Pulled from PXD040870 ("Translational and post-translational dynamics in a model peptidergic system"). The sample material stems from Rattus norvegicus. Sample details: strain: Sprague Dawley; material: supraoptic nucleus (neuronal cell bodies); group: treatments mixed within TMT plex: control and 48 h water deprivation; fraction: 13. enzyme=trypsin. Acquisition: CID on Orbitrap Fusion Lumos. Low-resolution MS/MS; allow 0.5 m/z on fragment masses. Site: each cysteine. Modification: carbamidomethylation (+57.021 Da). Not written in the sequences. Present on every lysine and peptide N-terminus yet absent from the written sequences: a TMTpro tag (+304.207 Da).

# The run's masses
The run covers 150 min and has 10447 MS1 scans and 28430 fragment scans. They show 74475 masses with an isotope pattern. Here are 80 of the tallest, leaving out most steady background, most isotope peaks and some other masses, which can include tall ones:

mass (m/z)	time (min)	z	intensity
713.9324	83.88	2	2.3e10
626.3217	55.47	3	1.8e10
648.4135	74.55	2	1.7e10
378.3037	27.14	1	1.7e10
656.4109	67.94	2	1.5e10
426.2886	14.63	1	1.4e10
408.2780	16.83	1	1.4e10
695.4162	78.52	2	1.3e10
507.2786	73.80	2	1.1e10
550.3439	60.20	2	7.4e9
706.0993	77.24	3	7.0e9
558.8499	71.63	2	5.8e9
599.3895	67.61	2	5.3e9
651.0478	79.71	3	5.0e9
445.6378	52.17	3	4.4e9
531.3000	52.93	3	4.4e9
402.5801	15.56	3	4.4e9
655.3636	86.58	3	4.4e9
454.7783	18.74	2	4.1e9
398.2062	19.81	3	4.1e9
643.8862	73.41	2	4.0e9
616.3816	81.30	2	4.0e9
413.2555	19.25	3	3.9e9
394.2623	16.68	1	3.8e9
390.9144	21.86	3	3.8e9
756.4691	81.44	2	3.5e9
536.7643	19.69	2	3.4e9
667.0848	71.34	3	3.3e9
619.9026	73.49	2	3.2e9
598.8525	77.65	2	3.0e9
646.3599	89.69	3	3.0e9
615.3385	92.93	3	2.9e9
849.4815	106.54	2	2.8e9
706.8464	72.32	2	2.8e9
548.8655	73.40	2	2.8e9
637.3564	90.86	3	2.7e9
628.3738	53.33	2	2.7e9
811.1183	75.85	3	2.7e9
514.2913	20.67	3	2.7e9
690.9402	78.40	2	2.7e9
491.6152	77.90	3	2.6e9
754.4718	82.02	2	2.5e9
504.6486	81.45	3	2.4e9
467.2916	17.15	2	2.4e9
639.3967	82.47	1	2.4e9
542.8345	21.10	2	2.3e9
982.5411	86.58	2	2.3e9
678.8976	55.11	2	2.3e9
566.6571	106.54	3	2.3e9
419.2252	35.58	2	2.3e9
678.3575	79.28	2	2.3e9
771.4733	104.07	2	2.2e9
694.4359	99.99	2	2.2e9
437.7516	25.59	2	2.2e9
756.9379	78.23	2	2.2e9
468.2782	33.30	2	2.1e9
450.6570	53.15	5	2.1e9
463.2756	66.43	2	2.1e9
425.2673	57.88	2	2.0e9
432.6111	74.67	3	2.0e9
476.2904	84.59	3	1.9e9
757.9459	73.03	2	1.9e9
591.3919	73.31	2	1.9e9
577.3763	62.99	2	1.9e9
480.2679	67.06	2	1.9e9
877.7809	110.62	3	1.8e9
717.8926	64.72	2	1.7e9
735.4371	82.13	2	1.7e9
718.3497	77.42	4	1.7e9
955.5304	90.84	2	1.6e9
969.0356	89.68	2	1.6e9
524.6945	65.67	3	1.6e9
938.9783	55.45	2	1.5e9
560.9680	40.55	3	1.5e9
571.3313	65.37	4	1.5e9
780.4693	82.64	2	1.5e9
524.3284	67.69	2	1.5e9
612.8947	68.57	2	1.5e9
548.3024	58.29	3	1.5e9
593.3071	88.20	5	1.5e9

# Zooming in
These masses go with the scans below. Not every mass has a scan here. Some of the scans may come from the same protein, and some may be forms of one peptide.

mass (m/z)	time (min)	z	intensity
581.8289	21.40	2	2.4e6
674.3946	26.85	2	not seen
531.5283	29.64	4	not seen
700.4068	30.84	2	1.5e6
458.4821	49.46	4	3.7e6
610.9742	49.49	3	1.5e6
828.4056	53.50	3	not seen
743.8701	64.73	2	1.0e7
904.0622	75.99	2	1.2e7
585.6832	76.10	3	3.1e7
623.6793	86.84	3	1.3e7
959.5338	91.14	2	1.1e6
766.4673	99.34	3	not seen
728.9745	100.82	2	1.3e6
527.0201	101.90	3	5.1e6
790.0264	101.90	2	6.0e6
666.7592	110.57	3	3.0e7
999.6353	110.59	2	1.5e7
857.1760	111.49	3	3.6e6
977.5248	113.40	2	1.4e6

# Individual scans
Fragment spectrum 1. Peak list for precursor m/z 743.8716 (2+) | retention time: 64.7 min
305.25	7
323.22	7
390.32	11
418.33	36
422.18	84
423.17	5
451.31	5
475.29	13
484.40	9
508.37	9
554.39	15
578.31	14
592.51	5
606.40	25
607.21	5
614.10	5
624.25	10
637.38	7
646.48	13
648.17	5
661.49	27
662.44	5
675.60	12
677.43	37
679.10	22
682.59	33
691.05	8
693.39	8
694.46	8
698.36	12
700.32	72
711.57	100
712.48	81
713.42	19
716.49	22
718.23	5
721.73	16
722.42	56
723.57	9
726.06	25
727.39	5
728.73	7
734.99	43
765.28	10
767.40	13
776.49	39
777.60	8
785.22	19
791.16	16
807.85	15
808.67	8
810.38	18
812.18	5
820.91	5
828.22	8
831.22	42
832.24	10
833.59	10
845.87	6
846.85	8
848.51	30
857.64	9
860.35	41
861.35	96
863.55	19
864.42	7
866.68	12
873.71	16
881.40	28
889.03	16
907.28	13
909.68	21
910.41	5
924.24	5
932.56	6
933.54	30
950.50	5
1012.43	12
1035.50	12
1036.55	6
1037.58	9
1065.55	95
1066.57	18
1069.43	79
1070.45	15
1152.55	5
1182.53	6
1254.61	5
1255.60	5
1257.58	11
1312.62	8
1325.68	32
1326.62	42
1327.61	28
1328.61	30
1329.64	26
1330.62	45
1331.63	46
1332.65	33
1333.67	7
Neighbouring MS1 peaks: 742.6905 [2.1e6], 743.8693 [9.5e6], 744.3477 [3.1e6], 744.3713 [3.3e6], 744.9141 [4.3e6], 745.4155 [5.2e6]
Putative peptide: LGMAVSSDSCR 99%
Ion assignments: 1065.55: b8, 422.18: y3, 1069.43: y10, 734.99: parent-H2O++, 776.49: b5, 677.43: b4, 418.33: b1, 881.40: y8, 606.40: b3, 863.55: b6, 1066.57: b8 13C, 810.38: y7, 1070.45: y10 13C, 578.31: a3, 475.29: b2, 1012.43: y9, 390.32: a1, 624.25: y5, 1037.58: a8, 1312.62: b10, 777.60: b5 13C, 932.56: b7-H2O, 423.17: y3 13C, 1152.55: b9, 950.50: b7

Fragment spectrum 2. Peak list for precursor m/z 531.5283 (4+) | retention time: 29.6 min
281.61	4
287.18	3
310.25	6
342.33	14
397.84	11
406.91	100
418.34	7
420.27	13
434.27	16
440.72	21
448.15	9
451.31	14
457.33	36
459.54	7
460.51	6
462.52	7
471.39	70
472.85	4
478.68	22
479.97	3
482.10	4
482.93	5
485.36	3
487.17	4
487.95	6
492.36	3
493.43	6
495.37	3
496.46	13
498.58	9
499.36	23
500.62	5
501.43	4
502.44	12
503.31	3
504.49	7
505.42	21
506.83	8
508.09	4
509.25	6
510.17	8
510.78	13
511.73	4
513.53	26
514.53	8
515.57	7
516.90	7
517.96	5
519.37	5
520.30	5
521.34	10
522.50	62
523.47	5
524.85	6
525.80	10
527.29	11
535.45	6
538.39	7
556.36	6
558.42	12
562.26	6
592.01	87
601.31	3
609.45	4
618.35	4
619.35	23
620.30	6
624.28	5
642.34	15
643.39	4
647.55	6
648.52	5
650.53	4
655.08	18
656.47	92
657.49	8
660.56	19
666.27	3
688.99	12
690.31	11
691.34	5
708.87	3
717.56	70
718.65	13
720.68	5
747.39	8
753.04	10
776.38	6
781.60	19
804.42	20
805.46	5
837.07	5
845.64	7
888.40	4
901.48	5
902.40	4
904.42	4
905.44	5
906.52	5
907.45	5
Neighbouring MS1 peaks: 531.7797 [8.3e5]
Putative peptide: EQGAGGHLGAEERPTGPR 99%
Ion assignments: 406.91: y7++, 656.47: b11++, 592.01: y11++ or b10++, 717.56: y14++, 471.39: b7++ or y8++, 619.35: b3, 440.72: y12+++, 804.42: b6, 781.60: y16++, 660.56: y12++, 434.27: b1, 342.33: y6++, 502.44: y15+++, 688.99: y13++, 690.31: b4, 527.29: y5, 753.04: y15++, 747.39: b5, 562.26: b2, 620.30: b3 13C, 691.34: b4 13C, 805.46: b6 13C

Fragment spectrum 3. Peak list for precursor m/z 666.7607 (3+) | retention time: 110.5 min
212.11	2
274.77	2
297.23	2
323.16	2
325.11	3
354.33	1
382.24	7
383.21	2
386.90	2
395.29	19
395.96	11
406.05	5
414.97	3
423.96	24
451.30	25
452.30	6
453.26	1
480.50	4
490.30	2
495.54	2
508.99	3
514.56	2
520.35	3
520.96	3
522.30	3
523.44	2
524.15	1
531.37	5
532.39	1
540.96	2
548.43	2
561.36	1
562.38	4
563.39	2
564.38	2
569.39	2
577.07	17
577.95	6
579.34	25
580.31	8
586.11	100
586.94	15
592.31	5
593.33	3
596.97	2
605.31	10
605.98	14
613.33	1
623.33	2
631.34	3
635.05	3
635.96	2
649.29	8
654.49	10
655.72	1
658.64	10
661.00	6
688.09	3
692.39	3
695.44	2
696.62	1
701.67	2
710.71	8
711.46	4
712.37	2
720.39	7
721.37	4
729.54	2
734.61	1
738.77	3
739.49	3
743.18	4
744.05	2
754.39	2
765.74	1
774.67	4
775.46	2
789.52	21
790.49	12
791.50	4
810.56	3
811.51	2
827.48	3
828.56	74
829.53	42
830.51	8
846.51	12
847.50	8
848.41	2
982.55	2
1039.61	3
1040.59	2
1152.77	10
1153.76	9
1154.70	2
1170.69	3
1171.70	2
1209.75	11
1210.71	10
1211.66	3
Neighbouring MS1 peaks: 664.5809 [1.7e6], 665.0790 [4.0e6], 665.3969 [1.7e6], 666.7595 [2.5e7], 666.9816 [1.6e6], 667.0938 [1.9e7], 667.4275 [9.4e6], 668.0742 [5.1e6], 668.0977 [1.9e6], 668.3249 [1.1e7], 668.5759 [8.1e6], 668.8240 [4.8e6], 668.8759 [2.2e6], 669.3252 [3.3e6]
Putative peptide: LLPTVPGGLGPIQK 99%
Ion assignments: 586.11: y9++, 828.56: b5, 829.53: b5 13C, 579.34: y2, 451.30: y1, 423.96: y5++, 789.52: y4, 395.29: y4++, 577.07: b9++, 790.49: y4 13C, 846.51: y5, 1209.75: b10, 605.31: b10++, 1210.71: b10 13C, 1152.77: b9, 1153.76: b9 13C, 710.71: b12++, 847.50: y5 13C, 580.31: y2 13C, 452.30: y1 13C, 531.37: b2, 562.38: y2-NH3, 711.46: b4-H2O, 508.99: y7++, 520.35: b8++, 1039.61: b8, 692.39: y3, 1170.69: y9, 810.56: b5-H2O, 1171.70: y9 13C, 1040.59: b8 13C, 563.39: y2-NH3 13C, 811.51: b5-H2O 13C, 712.37: b4-H2O 13C, 532.39: b2 13C

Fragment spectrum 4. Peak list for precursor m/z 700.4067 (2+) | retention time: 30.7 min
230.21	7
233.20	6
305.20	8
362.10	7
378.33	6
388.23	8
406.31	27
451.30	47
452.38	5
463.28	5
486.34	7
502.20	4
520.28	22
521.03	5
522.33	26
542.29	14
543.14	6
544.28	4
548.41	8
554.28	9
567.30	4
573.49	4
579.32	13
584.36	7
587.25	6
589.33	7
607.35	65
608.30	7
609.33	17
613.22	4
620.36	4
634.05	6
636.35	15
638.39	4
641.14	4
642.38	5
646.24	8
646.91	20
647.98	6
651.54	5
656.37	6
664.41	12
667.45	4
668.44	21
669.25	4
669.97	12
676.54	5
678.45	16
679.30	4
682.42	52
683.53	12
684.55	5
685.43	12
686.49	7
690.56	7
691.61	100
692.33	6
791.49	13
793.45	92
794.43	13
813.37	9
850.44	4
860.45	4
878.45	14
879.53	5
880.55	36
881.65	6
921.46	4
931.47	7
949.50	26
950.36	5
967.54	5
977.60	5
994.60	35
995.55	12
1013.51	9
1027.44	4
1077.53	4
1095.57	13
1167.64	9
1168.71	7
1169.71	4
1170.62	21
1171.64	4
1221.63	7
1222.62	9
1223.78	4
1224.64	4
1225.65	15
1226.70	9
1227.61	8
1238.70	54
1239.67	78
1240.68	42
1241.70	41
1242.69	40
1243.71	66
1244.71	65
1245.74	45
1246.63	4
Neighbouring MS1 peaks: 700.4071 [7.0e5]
Putative peptide: TNSPSSAK 98%
Ion assignments: 691.61: parent-H2O++, 793.45: y5, 607.35: b3, 451.30: y1, 880.55: y6, 994.60: y7, 406.31: b1, 949.50: b7, 522.33: y2, 520.28: b2, 609.33: y3, 678.45: y4-H2O, 878.45: b6, 794.43: y5 13C, 791.49: b5, 579.32: a3, 995.55: y7 13C, 388.23: y5-H2O++, 608.30: b3 13C, 589.33: b3-H2O, 931.47: b7-H2O, 378.33: a1, 881.65: y6 13C, 950.36: b7 13C, 977.60: y7-NH3, 452.38: y1 13C, 879.53: b6 13C, 860.45: b6-H2O, 502.20: b2-H2O, 921.46: a7, 850.44: a6

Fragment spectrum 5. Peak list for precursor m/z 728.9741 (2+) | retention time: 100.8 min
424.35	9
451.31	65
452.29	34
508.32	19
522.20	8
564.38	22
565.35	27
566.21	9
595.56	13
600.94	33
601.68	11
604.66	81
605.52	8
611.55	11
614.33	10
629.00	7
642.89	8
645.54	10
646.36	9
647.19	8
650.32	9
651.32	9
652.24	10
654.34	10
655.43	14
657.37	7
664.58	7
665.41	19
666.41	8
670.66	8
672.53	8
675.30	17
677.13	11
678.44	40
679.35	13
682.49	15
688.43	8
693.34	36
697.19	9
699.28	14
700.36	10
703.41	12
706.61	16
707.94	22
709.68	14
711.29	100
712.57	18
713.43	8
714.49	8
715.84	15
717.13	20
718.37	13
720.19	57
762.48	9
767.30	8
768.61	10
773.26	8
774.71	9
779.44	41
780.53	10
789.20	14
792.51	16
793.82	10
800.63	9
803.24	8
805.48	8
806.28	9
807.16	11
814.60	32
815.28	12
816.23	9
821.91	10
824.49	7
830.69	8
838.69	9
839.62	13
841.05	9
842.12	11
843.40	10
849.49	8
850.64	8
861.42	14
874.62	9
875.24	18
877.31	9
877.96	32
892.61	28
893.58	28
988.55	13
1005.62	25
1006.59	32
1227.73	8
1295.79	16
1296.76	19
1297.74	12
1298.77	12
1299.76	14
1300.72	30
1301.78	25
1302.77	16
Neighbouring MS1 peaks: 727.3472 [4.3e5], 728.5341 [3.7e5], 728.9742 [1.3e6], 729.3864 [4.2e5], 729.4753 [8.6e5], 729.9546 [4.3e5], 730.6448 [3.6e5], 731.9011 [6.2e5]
Putative peptide: FLINTIK 50%; or FLINTLK 50%
The I/L forms fit the peaks equally well.
Ion assignments (best match): 451.31: y1, 720.19: parent-H2O++, 779.44: y4, 678.44: b3, 1006.59: b6, 893.58: b5, 892.61: y5, 565.35: b2, 1005.62: y6, 564.38: y2, 665.41: y3, 792.51: b4, 679.35: b3 13C, 988.55: b6-H2O, 780.53: y4 13C, 424.35: a1, 566.21: b2 13C, 762.48: y4-NH3, 666.41: y3 13C

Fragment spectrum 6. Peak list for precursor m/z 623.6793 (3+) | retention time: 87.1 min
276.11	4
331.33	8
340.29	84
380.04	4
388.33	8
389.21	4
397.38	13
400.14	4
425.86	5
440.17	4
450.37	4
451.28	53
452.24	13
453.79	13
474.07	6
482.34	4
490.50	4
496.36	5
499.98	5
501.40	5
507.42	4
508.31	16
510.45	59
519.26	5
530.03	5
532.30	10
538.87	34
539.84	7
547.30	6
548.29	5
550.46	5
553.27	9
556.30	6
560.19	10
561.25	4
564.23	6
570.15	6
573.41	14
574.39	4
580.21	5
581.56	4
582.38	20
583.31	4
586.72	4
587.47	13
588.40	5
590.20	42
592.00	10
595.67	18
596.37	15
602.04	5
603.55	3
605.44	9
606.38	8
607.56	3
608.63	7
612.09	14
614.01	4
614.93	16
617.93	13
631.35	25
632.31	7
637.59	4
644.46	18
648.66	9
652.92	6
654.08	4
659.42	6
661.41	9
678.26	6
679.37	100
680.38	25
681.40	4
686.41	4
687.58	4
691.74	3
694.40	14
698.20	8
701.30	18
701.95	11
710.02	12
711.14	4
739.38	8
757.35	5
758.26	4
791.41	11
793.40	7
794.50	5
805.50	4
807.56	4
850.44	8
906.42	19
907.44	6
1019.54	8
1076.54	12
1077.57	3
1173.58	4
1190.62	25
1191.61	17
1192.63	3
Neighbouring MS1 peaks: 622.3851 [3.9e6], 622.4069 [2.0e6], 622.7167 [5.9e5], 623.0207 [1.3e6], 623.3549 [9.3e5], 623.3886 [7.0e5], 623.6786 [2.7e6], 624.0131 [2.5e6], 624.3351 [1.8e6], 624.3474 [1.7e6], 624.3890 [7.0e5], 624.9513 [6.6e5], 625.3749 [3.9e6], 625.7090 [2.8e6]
Putative peptide: QVVCDLGNPMK 99%
Ion assignments: 679.37: y3, 340.29: y3++, 510.45: b6++, 451.28: y1, 538.87: b7++, 680.38: y3 13C, 1190.62: b8, 631.35: b3, 582.38: y2, 906.42: b5, 644.46: b9++, 595.67: b8++, 1191.61: b8 13C, 452.24: y1 13C, 397.38: y4++, 453.79: b5++, 617.93: parent-H2O+++, 1076.54: b7, 710.02: b10++ or y10-H2O++, 791.41: b4, 532.30: b2, 661.41: y3-H2O, 850.44: y5, 1019.54: b6, 632.31: b3 13C, 793.40: y4, 907.44: b5 13C, 425.86: y5++, 482.34: y6++, 583.31: y2 13C, 1077.57: b7 13C

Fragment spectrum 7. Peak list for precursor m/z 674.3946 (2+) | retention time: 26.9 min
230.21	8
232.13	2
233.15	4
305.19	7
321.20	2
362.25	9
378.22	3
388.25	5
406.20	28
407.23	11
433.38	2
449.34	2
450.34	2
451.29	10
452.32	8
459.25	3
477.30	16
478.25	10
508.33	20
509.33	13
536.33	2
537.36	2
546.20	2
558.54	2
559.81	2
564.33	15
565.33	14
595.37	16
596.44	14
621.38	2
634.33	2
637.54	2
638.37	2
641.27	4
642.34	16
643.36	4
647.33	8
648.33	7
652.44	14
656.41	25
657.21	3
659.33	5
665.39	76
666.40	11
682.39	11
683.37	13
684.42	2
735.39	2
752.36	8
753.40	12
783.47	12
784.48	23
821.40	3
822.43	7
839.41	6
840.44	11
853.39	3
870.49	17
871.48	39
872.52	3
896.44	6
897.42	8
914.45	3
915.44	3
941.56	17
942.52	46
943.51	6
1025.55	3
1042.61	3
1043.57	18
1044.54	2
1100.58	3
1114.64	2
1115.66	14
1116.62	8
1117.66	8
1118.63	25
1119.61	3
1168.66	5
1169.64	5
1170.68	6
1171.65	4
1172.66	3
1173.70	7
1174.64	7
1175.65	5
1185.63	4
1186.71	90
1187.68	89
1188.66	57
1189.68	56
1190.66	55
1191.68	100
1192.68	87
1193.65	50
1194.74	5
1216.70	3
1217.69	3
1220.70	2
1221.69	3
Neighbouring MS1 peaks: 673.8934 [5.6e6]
Putative peptide: TASTSSGK isolated at M+1 90%
Ion assignments: 406.20: b1, 508.33: y2, 941.56: y7, 870.49: y6, 477.30: b2, 595.37: y3, 564.33: b3, 783.47: y5, 682.39: y4, 451.29: y1, 752.36: b5, 647.33: b4-H2O, 896.44: b7, 839.41: b6, 821.40: b6-H2O, 378.22: a1, 459.25: b2-H2O, 433.38: y1-H2O, 449.34: a2, 536.33: a3

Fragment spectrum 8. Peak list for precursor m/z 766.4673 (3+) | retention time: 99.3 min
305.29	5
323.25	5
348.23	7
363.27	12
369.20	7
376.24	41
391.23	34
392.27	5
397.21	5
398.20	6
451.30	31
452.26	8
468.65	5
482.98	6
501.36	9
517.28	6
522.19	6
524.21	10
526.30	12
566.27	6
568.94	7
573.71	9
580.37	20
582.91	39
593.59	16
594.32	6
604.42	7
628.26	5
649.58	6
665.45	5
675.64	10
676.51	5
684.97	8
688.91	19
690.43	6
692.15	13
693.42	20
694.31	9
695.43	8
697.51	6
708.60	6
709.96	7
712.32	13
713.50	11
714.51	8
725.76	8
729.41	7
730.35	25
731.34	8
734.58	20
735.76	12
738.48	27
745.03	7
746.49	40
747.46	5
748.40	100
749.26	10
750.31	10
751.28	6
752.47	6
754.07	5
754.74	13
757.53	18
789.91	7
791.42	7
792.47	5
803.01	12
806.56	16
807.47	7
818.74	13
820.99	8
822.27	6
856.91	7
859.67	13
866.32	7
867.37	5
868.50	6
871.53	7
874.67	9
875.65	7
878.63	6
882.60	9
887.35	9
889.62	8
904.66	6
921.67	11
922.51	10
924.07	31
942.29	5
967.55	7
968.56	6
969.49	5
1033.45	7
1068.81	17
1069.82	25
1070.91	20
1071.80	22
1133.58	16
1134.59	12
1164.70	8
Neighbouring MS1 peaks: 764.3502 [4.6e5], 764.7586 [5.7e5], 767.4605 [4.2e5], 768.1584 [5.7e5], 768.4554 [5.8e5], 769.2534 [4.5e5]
Putative peptide: KGGLSLPDDILEK 95%
Ion assignments: 746.49: b9++, 582.91: b6++, 451.30: y1, 924.07: b12++, 693.42: y3, 580.37: y2, 688.91: b8++, 1133.58: y7, 806.56: y4, 859.67: b11++, 526.30: b5++, 803.01: b10++, 1134.59: y7 13C, 921.67: y5, 694.31: y3 13C, 1164.70: b6, 452.26: y1 13C, 807.47: y4 13C, 752.47: y11++

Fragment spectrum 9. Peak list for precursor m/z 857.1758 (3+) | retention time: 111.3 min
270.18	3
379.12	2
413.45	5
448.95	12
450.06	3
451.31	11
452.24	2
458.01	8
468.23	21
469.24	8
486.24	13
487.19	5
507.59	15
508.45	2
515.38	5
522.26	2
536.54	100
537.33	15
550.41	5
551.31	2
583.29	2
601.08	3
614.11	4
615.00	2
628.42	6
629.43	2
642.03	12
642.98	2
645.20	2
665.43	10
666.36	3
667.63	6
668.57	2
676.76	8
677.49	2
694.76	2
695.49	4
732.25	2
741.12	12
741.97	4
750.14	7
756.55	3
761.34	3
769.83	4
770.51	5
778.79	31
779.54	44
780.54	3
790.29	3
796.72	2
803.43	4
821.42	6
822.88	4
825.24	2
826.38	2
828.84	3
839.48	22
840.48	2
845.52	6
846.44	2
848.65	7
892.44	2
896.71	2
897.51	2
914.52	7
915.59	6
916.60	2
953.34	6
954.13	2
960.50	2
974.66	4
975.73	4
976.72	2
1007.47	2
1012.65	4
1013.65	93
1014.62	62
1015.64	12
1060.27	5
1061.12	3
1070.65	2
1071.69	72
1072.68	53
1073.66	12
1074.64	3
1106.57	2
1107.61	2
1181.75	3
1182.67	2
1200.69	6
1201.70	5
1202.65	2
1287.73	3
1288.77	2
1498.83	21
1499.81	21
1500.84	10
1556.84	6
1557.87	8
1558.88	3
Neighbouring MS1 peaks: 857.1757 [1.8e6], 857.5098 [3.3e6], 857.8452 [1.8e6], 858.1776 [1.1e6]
Putative peptide: PLLQSAVPATSEPPVLDVK 99%
Ion assignments: 536.54: y7++, 1013.65: b7, 1071.69: y7, 1014.62: b7 13C, 1072.68: y7 13C, 778.79: y12++, 1499.81: b12 13C, 1498.83: b12, 507.59: b7++, 741.12: b12-H2O++, 642.03: b10++, 451.31: y1, 665.43: y3, 914.52: b6, 1556.84: y12, 1200.69: y8, 628.42: b3, 1060.27: b18++, 550.41: y2, 1201.70: y8 13C, 515.38: b2, 974.66: y6, 756.55: b4, 666.36: y3 13C, 1181.75: b9, 1287.73: y9, 452.24: y1 13C, 1288.77: y9 13C, 551.31: y2 13C, 629.43: b3 13C

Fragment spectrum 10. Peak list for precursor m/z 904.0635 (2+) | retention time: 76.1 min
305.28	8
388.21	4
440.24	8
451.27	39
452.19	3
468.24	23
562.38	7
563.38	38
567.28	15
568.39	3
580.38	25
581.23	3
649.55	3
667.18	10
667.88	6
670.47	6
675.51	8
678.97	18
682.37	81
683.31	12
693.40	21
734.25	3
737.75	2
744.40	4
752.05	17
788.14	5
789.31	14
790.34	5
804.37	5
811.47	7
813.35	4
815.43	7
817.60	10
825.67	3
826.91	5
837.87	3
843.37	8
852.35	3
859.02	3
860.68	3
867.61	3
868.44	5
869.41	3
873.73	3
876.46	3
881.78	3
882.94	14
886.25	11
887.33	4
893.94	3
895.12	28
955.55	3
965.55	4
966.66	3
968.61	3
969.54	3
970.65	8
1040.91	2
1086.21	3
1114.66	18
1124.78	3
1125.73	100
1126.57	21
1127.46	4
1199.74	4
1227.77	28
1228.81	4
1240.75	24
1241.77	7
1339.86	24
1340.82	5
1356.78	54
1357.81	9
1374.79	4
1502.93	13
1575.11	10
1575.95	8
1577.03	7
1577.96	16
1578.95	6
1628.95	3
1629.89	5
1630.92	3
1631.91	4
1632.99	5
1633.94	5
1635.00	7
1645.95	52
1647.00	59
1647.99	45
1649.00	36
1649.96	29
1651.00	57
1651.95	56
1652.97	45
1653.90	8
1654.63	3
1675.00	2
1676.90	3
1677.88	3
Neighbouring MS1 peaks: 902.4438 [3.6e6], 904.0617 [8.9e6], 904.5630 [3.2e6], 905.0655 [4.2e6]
Putative peptide: YVDKLEK 99%
Ion assignments: 1125.73: y4, 682.37: b3, 1356.78: b6, 451.27: y1, 563.38: y4++, 1227.77: b5, 895.12: parent-H2O++, 580.38: y2, 1339.86: y6, 1240.75: y5, 468.24: b1, 1126.57: y4 13C, 693.40: y3, 678.97: b6++, 1114.66: b4, 567.28: b2, 683.31: b3 13C, 1357.81: b6 13C, 440.24: a1, 675.51: y3-H2O, 1241.77: y5 13C, 562.38: y2-H2O, 1340.82: y6 13C, 1228.81: b5 13C, 1199.74: a5, 568.39: b2 13C, 452.19: y1 13C, 581.23: y2 13C

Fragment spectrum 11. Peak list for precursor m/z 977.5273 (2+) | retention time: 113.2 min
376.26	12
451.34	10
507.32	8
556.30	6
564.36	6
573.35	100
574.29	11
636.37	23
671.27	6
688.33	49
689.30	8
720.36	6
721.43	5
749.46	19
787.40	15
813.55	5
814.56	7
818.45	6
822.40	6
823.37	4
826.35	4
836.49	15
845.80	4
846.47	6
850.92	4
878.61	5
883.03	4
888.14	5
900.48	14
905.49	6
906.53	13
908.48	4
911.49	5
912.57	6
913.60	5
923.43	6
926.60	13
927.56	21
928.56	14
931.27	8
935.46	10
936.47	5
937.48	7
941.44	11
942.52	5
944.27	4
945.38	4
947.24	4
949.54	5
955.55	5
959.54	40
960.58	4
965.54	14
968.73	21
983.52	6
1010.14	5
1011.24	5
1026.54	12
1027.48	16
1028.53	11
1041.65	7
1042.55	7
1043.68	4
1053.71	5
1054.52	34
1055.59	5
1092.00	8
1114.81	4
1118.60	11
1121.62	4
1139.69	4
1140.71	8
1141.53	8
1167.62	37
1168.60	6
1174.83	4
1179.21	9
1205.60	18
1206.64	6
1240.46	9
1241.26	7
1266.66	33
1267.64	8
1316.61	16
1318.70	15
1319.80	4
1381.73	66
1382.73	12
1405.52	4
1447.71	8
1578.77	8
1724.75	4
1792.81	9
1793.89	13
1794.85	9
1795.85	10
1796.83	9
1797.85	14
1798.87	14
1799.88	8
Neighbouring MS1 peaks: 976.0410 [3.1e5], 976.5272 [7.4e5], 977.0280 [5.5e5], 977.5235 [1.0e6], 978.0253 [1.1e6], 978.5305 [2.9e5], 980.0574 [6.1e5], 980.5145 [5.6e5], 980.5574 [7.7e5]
Putative peptide: AMELSFALVN[Deamidated]GNNIR 99%
Ion assignments: 573.35: y5, 1381.73: b10, 688.33: y6, 1167.62: b8, 1054.52: b7, 1266.66: b9, 636.37: b3, 968.73: parent-H2O++, 749.46: b4, 1205.60: y11, 1318.70: y12, 836.49: b5, 787.40: y7, 965.54: b6-H2O, 900.48: y8, 376.26: b1, 1026.54: a7, 1382.73: b10 13C, 574.29: y5 13C, 1118.60: y10, 689.30: y6 13C, 1578.77: y14, 1267.64: b9 13C, 507.32: b2, 1447.71: y13, 983.52: b6, 671.27: y6-NH3, 1168.60: b8 13C, 1206.64: y11 13C, 556.30: y5-NH3, 818.45: b5-H2O, 1055.59: b7 13C, 955.55: a6, 1319.80: y12 13C, 1139.69: a8

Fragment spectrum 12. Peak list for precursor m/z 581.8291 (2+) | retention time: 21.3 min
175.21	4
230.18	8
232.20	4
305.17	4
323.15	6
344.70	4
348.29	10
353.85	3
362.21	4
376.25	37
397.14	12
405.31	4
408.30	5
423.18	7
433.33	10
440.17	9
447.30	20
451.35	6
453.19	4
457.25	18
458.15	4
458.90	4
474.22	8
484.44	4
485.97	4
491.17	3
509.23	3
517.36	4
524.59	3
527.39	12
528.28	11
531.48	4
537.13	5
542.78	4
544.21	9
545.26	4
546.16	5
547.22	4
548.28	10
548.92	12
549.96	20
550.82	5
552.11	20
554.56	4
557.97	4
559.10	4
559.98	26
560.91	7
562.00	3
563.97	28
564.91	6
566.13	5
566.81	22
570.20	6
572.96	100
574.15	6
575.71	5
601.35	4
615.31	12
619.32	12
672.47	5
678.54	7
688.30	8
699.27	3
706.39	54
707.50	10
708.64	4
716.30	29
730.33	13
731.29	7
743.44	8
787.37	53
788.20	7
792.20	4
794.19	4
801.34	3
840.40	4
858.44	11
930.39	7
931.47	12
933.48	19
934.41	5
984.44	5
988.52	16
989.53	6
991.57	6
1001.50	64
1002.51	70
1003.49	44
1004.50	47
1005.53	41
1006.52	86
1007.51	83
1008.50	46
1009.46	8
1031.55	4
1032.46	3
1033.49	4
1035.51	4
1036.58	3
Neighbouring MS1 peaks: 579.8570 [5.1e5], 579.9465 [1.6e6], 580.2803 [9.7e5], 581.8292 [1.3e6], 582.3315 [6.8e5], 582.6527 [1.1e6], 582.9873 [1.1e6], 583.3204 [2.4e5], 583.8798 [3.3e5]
Putative peptide: AATASPGAGR 99%
Ion assignments: 572.96: parent-H2O++, 706.39: b5, 787.37: y9, 376.25: b1, 716.30: y8, 447.30: b2, 457.25: y5, 988.52: b9, 619.32: b4, 931.47: b8, 615.31: y7, 548.28: b3, 707.50: b5 13C, 348.29: a1, 440.17: y5-NH3, 544.21: y6, 688.30: b5-H2O, 788.20: y9 13C, 989.53: b9 13C, 232.20: y2, 175.21: y1, 545.26: y6 13C, 458.15: y5 13C, 601.35: b4-H2O

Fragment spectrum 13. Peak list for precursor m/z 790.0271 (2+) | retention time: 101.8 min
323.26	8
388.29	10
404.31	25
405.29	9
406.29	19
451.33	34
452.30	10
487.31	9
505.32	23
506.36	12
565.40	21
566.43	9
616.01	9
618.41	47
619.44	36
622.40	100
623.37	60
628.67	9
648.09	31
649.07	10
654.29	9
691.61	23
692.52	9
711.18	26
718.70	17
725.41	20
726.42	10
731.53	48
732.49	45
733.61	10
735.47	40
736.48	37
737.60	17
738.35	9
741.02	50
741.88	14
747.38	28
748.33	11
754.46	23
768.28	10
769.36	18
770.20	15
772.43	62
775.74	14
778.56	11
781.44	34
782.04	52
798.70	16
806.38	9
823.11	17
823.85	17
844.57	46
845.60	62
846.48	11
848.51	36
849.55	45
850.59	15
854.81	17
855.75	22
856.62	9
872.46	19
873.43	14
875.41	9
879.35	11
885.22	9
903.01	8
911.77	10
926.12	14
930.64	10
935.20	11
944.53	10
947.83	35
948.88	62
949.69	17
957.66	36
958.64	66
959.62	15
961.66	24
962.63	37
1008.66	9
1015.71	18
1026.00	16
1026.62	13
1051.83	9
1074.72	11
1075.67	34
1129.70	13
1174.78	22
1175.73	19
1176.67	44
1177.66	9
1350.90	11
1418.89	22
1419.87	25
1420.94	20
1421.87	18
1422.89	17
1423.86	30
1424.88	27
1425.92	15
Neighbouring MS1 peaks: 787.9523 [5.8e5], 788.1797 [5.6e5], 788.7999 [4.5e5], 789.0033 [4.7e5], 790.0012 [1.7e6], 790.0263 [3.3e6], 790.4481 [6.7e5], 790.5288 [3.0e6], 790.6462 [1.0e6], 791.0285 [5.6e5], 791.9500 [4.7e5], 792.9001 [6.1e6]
Putative peptide: TVIILIGNK 99%
Ion assignments: 622.40: y3, 731.53: b4, 618.41: b3, 844.57: b5, 735.47: y4, 957.66: b6, 848.51: y5, 451.33: y1, 961.66: y6, 505.32: b2, 565.40: y2, 406.29: b1, 1074.72: y7, 452.30: y1 13C, 487.31: b2-H2O, 566.43: y2 13C

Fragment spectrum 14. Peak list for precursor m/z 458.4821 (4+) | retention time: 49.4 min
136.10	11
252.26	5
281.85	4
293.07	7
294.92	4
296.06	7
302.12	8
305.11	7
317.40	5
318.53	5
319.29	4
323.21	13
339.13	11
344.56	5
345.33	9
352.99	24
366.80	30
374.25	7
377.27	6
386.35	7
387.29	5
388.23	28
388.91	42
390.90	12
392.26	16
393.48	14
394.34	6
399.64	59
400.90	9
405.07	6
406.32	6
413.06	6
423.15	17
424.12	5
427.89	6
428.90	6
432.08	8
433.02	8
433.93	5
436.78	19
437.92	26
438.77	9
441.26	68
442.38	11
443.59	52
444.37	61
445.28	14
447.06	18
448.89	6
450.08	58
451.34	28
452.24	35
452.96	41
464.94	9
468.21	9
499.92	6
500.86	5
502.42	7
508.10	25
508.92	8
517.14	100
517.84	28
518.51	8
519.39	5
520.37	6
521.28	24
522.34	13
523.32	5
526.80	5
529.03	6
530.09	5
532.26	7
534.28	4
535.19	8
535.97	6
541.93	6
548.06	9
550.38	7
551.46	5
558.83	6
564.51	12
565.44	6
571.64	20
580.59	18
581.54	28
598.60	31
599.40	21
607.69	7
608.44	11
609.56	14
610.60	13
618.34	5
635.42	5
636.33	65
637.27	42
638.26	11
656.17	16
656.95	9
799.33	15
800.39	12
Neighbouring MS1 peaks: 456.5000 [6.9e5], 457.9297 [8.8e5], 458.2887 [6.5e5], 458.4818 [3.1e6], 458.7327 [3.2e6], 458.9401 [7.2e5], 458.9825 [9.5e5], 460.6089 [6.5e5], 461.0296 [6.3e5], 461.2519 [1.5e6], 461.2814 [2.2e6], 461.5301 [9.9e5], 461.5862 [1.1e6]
Putative peptide: SEDYEQAAAHIHR 95%
Ion assignments: 517.14: y9++, 636.33: b3, 399.64: y10+++, 452.24: y8++, 598.60: y10++, 388.23: y7++, 521.28: b2, 352.99: y6++, 656.17: y11++, 392.26: b1, 799.33: b4, 564.51: b7++, 136.10: imm(Y), 618.34: b3-H2O

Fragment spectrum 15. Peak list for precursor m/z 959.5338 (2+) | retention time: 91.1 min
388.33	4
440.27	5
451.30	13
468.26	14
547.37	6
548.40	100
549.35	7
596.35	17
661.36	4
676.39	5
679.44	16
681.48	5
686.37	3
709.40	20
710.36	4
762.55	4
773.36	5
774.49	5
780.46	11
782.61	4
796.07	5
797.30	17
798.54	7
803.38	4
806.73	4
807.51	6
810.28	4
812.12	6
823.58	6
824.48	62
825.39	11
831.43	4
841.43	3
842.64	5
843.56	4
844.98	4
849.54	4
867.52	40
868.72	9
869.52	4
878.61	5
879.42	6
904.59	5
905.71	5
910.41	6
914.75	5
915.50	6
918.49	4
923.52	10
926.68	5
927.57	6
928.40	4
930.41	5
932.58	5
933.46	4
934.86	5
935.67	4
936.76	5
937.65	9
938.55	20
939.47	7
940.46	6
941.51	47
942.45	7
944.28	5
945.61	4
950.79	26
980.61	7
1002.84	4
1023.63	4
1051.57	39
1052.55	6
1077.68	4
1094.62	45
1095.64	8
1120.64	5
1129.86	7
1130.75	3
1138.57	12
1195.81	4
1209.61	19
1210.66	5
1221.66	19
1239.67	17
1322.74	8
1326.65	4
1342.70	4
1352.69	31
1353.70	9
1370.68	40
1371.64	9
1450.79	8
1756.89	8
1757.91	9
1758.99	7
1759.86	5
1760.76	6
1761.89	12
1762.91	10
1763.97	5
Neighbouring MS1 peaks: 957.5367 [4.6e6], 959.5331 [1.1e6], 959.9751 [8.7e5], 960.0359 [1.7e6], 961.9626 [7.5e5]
Putative peptide: YQIN[Deamidated]NISTMPK 98%
Ion assignments: 548.40: y2, 824.48: b4, 1094.62: y7, 867.52: y5, 1370.68: b9, 1051.57: b6, 1352.69: b9-H2O, 950.79: parent-H2O++, 938.55: b5, 709.40: b3, 1209.61: y8, 1221.66: b8-H2O, 1239.67: b8, 596.35: b2, 679.44: y3, 468.26: b1, 451.30: y1, 1138.57: b7, 780.46: y4, 825.39: b4 13C, 1371.64: b9 13C, 868.72: y5 13C, 1450.79: y10, 1322.74: y9, 1095.64: y7 13C, 939.47: b5 13C, 980.61: y6, 549.35: y2 13C, 807.51: b4-NH3, 1052.55: b6 13C, 440.27: a1, 1120.64: b7-H2O, 681.48: a3, 1210.66: y8 13C, 1077.68: y7-NH3, 1342.70: a9, 710.36: b3 13C, 849.54: y5-H2O, 661.36: y3-H2O

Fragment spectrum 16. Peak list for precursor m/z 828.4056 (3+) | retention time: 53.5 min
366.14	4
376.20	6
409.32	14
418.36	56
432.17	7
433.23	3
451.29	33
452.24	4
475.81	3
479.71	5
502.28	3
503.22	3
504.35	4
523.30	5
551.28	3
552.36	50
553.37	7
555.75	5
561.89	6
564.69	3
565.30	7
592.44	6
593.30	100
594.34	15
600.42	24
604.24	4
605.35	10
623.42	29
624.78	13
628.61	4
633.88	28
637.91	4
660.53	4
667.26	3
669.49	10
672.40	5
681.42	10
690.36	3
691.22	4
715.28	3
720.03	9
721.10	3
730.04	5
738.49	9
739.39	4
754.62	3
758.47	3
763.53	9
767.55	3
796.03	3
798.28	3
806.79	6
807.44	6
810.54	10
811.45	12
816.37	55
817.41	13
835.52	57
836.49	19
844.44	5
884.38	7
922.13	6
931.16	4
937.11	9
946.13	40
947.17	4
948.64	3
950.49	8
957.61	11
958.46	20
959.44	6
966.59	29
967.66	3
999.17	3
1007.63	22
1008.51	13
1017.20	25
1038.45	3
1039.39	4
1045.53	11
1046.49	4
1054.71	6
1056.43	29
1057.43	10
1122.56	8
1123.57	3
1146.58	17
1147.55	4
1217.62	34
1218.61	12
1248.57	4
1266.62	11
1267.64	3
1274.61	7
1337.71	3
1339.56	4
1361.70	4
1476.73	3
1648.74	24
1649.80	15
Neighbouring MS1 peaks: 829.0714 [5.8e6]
Putative peptide: AGCPPGNSTAGSN[Deamidated]GDPDATK 98%
Ion assignments: 593.30: b3, 835.52: y5, 418.36: y5++, 552.36: y2, 946.13: y17++, 1217.62: b10, 451.29: y1, 966.59: b18++, 623.42: y3, 633.88: y10++, 1017.20: b19++ or y18-H2O++, 1648.74: b15, 600.42: b10-H2O++, 1007.63: y7, 958.46: b7, 836.49: y5 13C, 1146.58: b9, 594.34: b3 13C, 1649.80: b15 13C, 624.78: y10-H2O++, 1008.51: y7 13C, 811.45: y14-H2O++, 1218.61: b10 13C, 1266.62: y10, 1045.53: b8, 957.61: b18-H2O++, 605.35: y9++ or y3-H2O, 669.49: y11++, 681.42: b12++, 763.53: y13++, 937.11: y17-H2O++, 720.03: y12++, 738.49: y4, 1122.56: y8, 950.49: y6, 565.30: a3, 1274.61: b11, 553.37: y2 13C, 376.20: b1, 959.44: b7 13C, 1054.71: y19++, 561.89: y8++, 844.44: b6, 1147.55: b9 13C, 637.91: b11++, 504.35: y7++, 452.24: y1 13C, 1248.57: y10-H2O, 1361.70: b12, 1046.49: b8 13C, 739.39: y4 13C, 1267.64: y10 13C, 475.81: y6++, 1476.73: b13, 1123.57: y8 13C, 690.36: b4, 767.55: b14++, 1337.71: y11

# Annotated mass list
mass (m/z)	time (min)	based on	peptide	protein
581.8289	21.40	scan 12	AATASPGAGR	Slc25a11
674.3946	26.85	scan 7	TASTSSGK isolated at M+1	Gprin1
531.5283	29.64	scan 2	EQGAGGHLGAEERPTGPR	Epb41
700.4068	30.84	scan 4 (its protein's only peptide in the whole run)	TNSPSSAK	Trip12 (rests on one peptide)
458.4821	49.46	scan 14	SEDYEQAAAHIHR	Cog4
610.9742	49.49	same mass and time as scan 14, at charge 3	SEDYEQAAAHIHR	Cog4
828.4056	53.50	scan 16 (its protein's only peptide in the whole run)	AGCPPGNSTAGSN[Deamidated]GDPDATK	Wars1 (rests on one peptide)
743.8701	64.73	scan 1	LGMAVSSDSCR	Commd6
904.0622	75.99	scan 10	YVDKLEK	Usp5
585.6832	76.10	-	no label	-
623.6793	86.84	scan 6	QVVCDLGNPMK	Itgav
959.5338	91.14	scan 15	YQIN[Deamidated]NISTMPK	Tjp1
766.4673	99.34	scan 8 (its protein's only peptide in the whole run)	KGGLSLPDDILEK	Akap6 (rests on one peptide)
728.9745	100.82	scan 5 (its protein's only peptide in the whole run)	FLINTIK (I or L uncertain)	Arpp21 (rests on one peptide)
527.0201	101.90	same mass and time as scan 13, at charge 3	TVIILIGNK	Rab14
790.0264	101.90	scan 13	TVIILIGNK	Rab14
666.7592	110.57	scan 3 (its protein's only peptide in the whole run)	LLPTVPGGLGPIQK	Tcp11l1 (rests on one peptide)
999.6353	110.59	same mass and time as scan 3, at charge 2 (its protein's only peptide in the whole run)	LLPTVPGGLGPIQK	Tcp11l1 (rests on one peptide)
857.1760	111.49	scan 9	PLLQSAVPATSEPPVLDVK	Uqcrfs1
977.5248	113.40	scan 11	AMELSFALVN[Deamidated]GNNIR	Ap1g1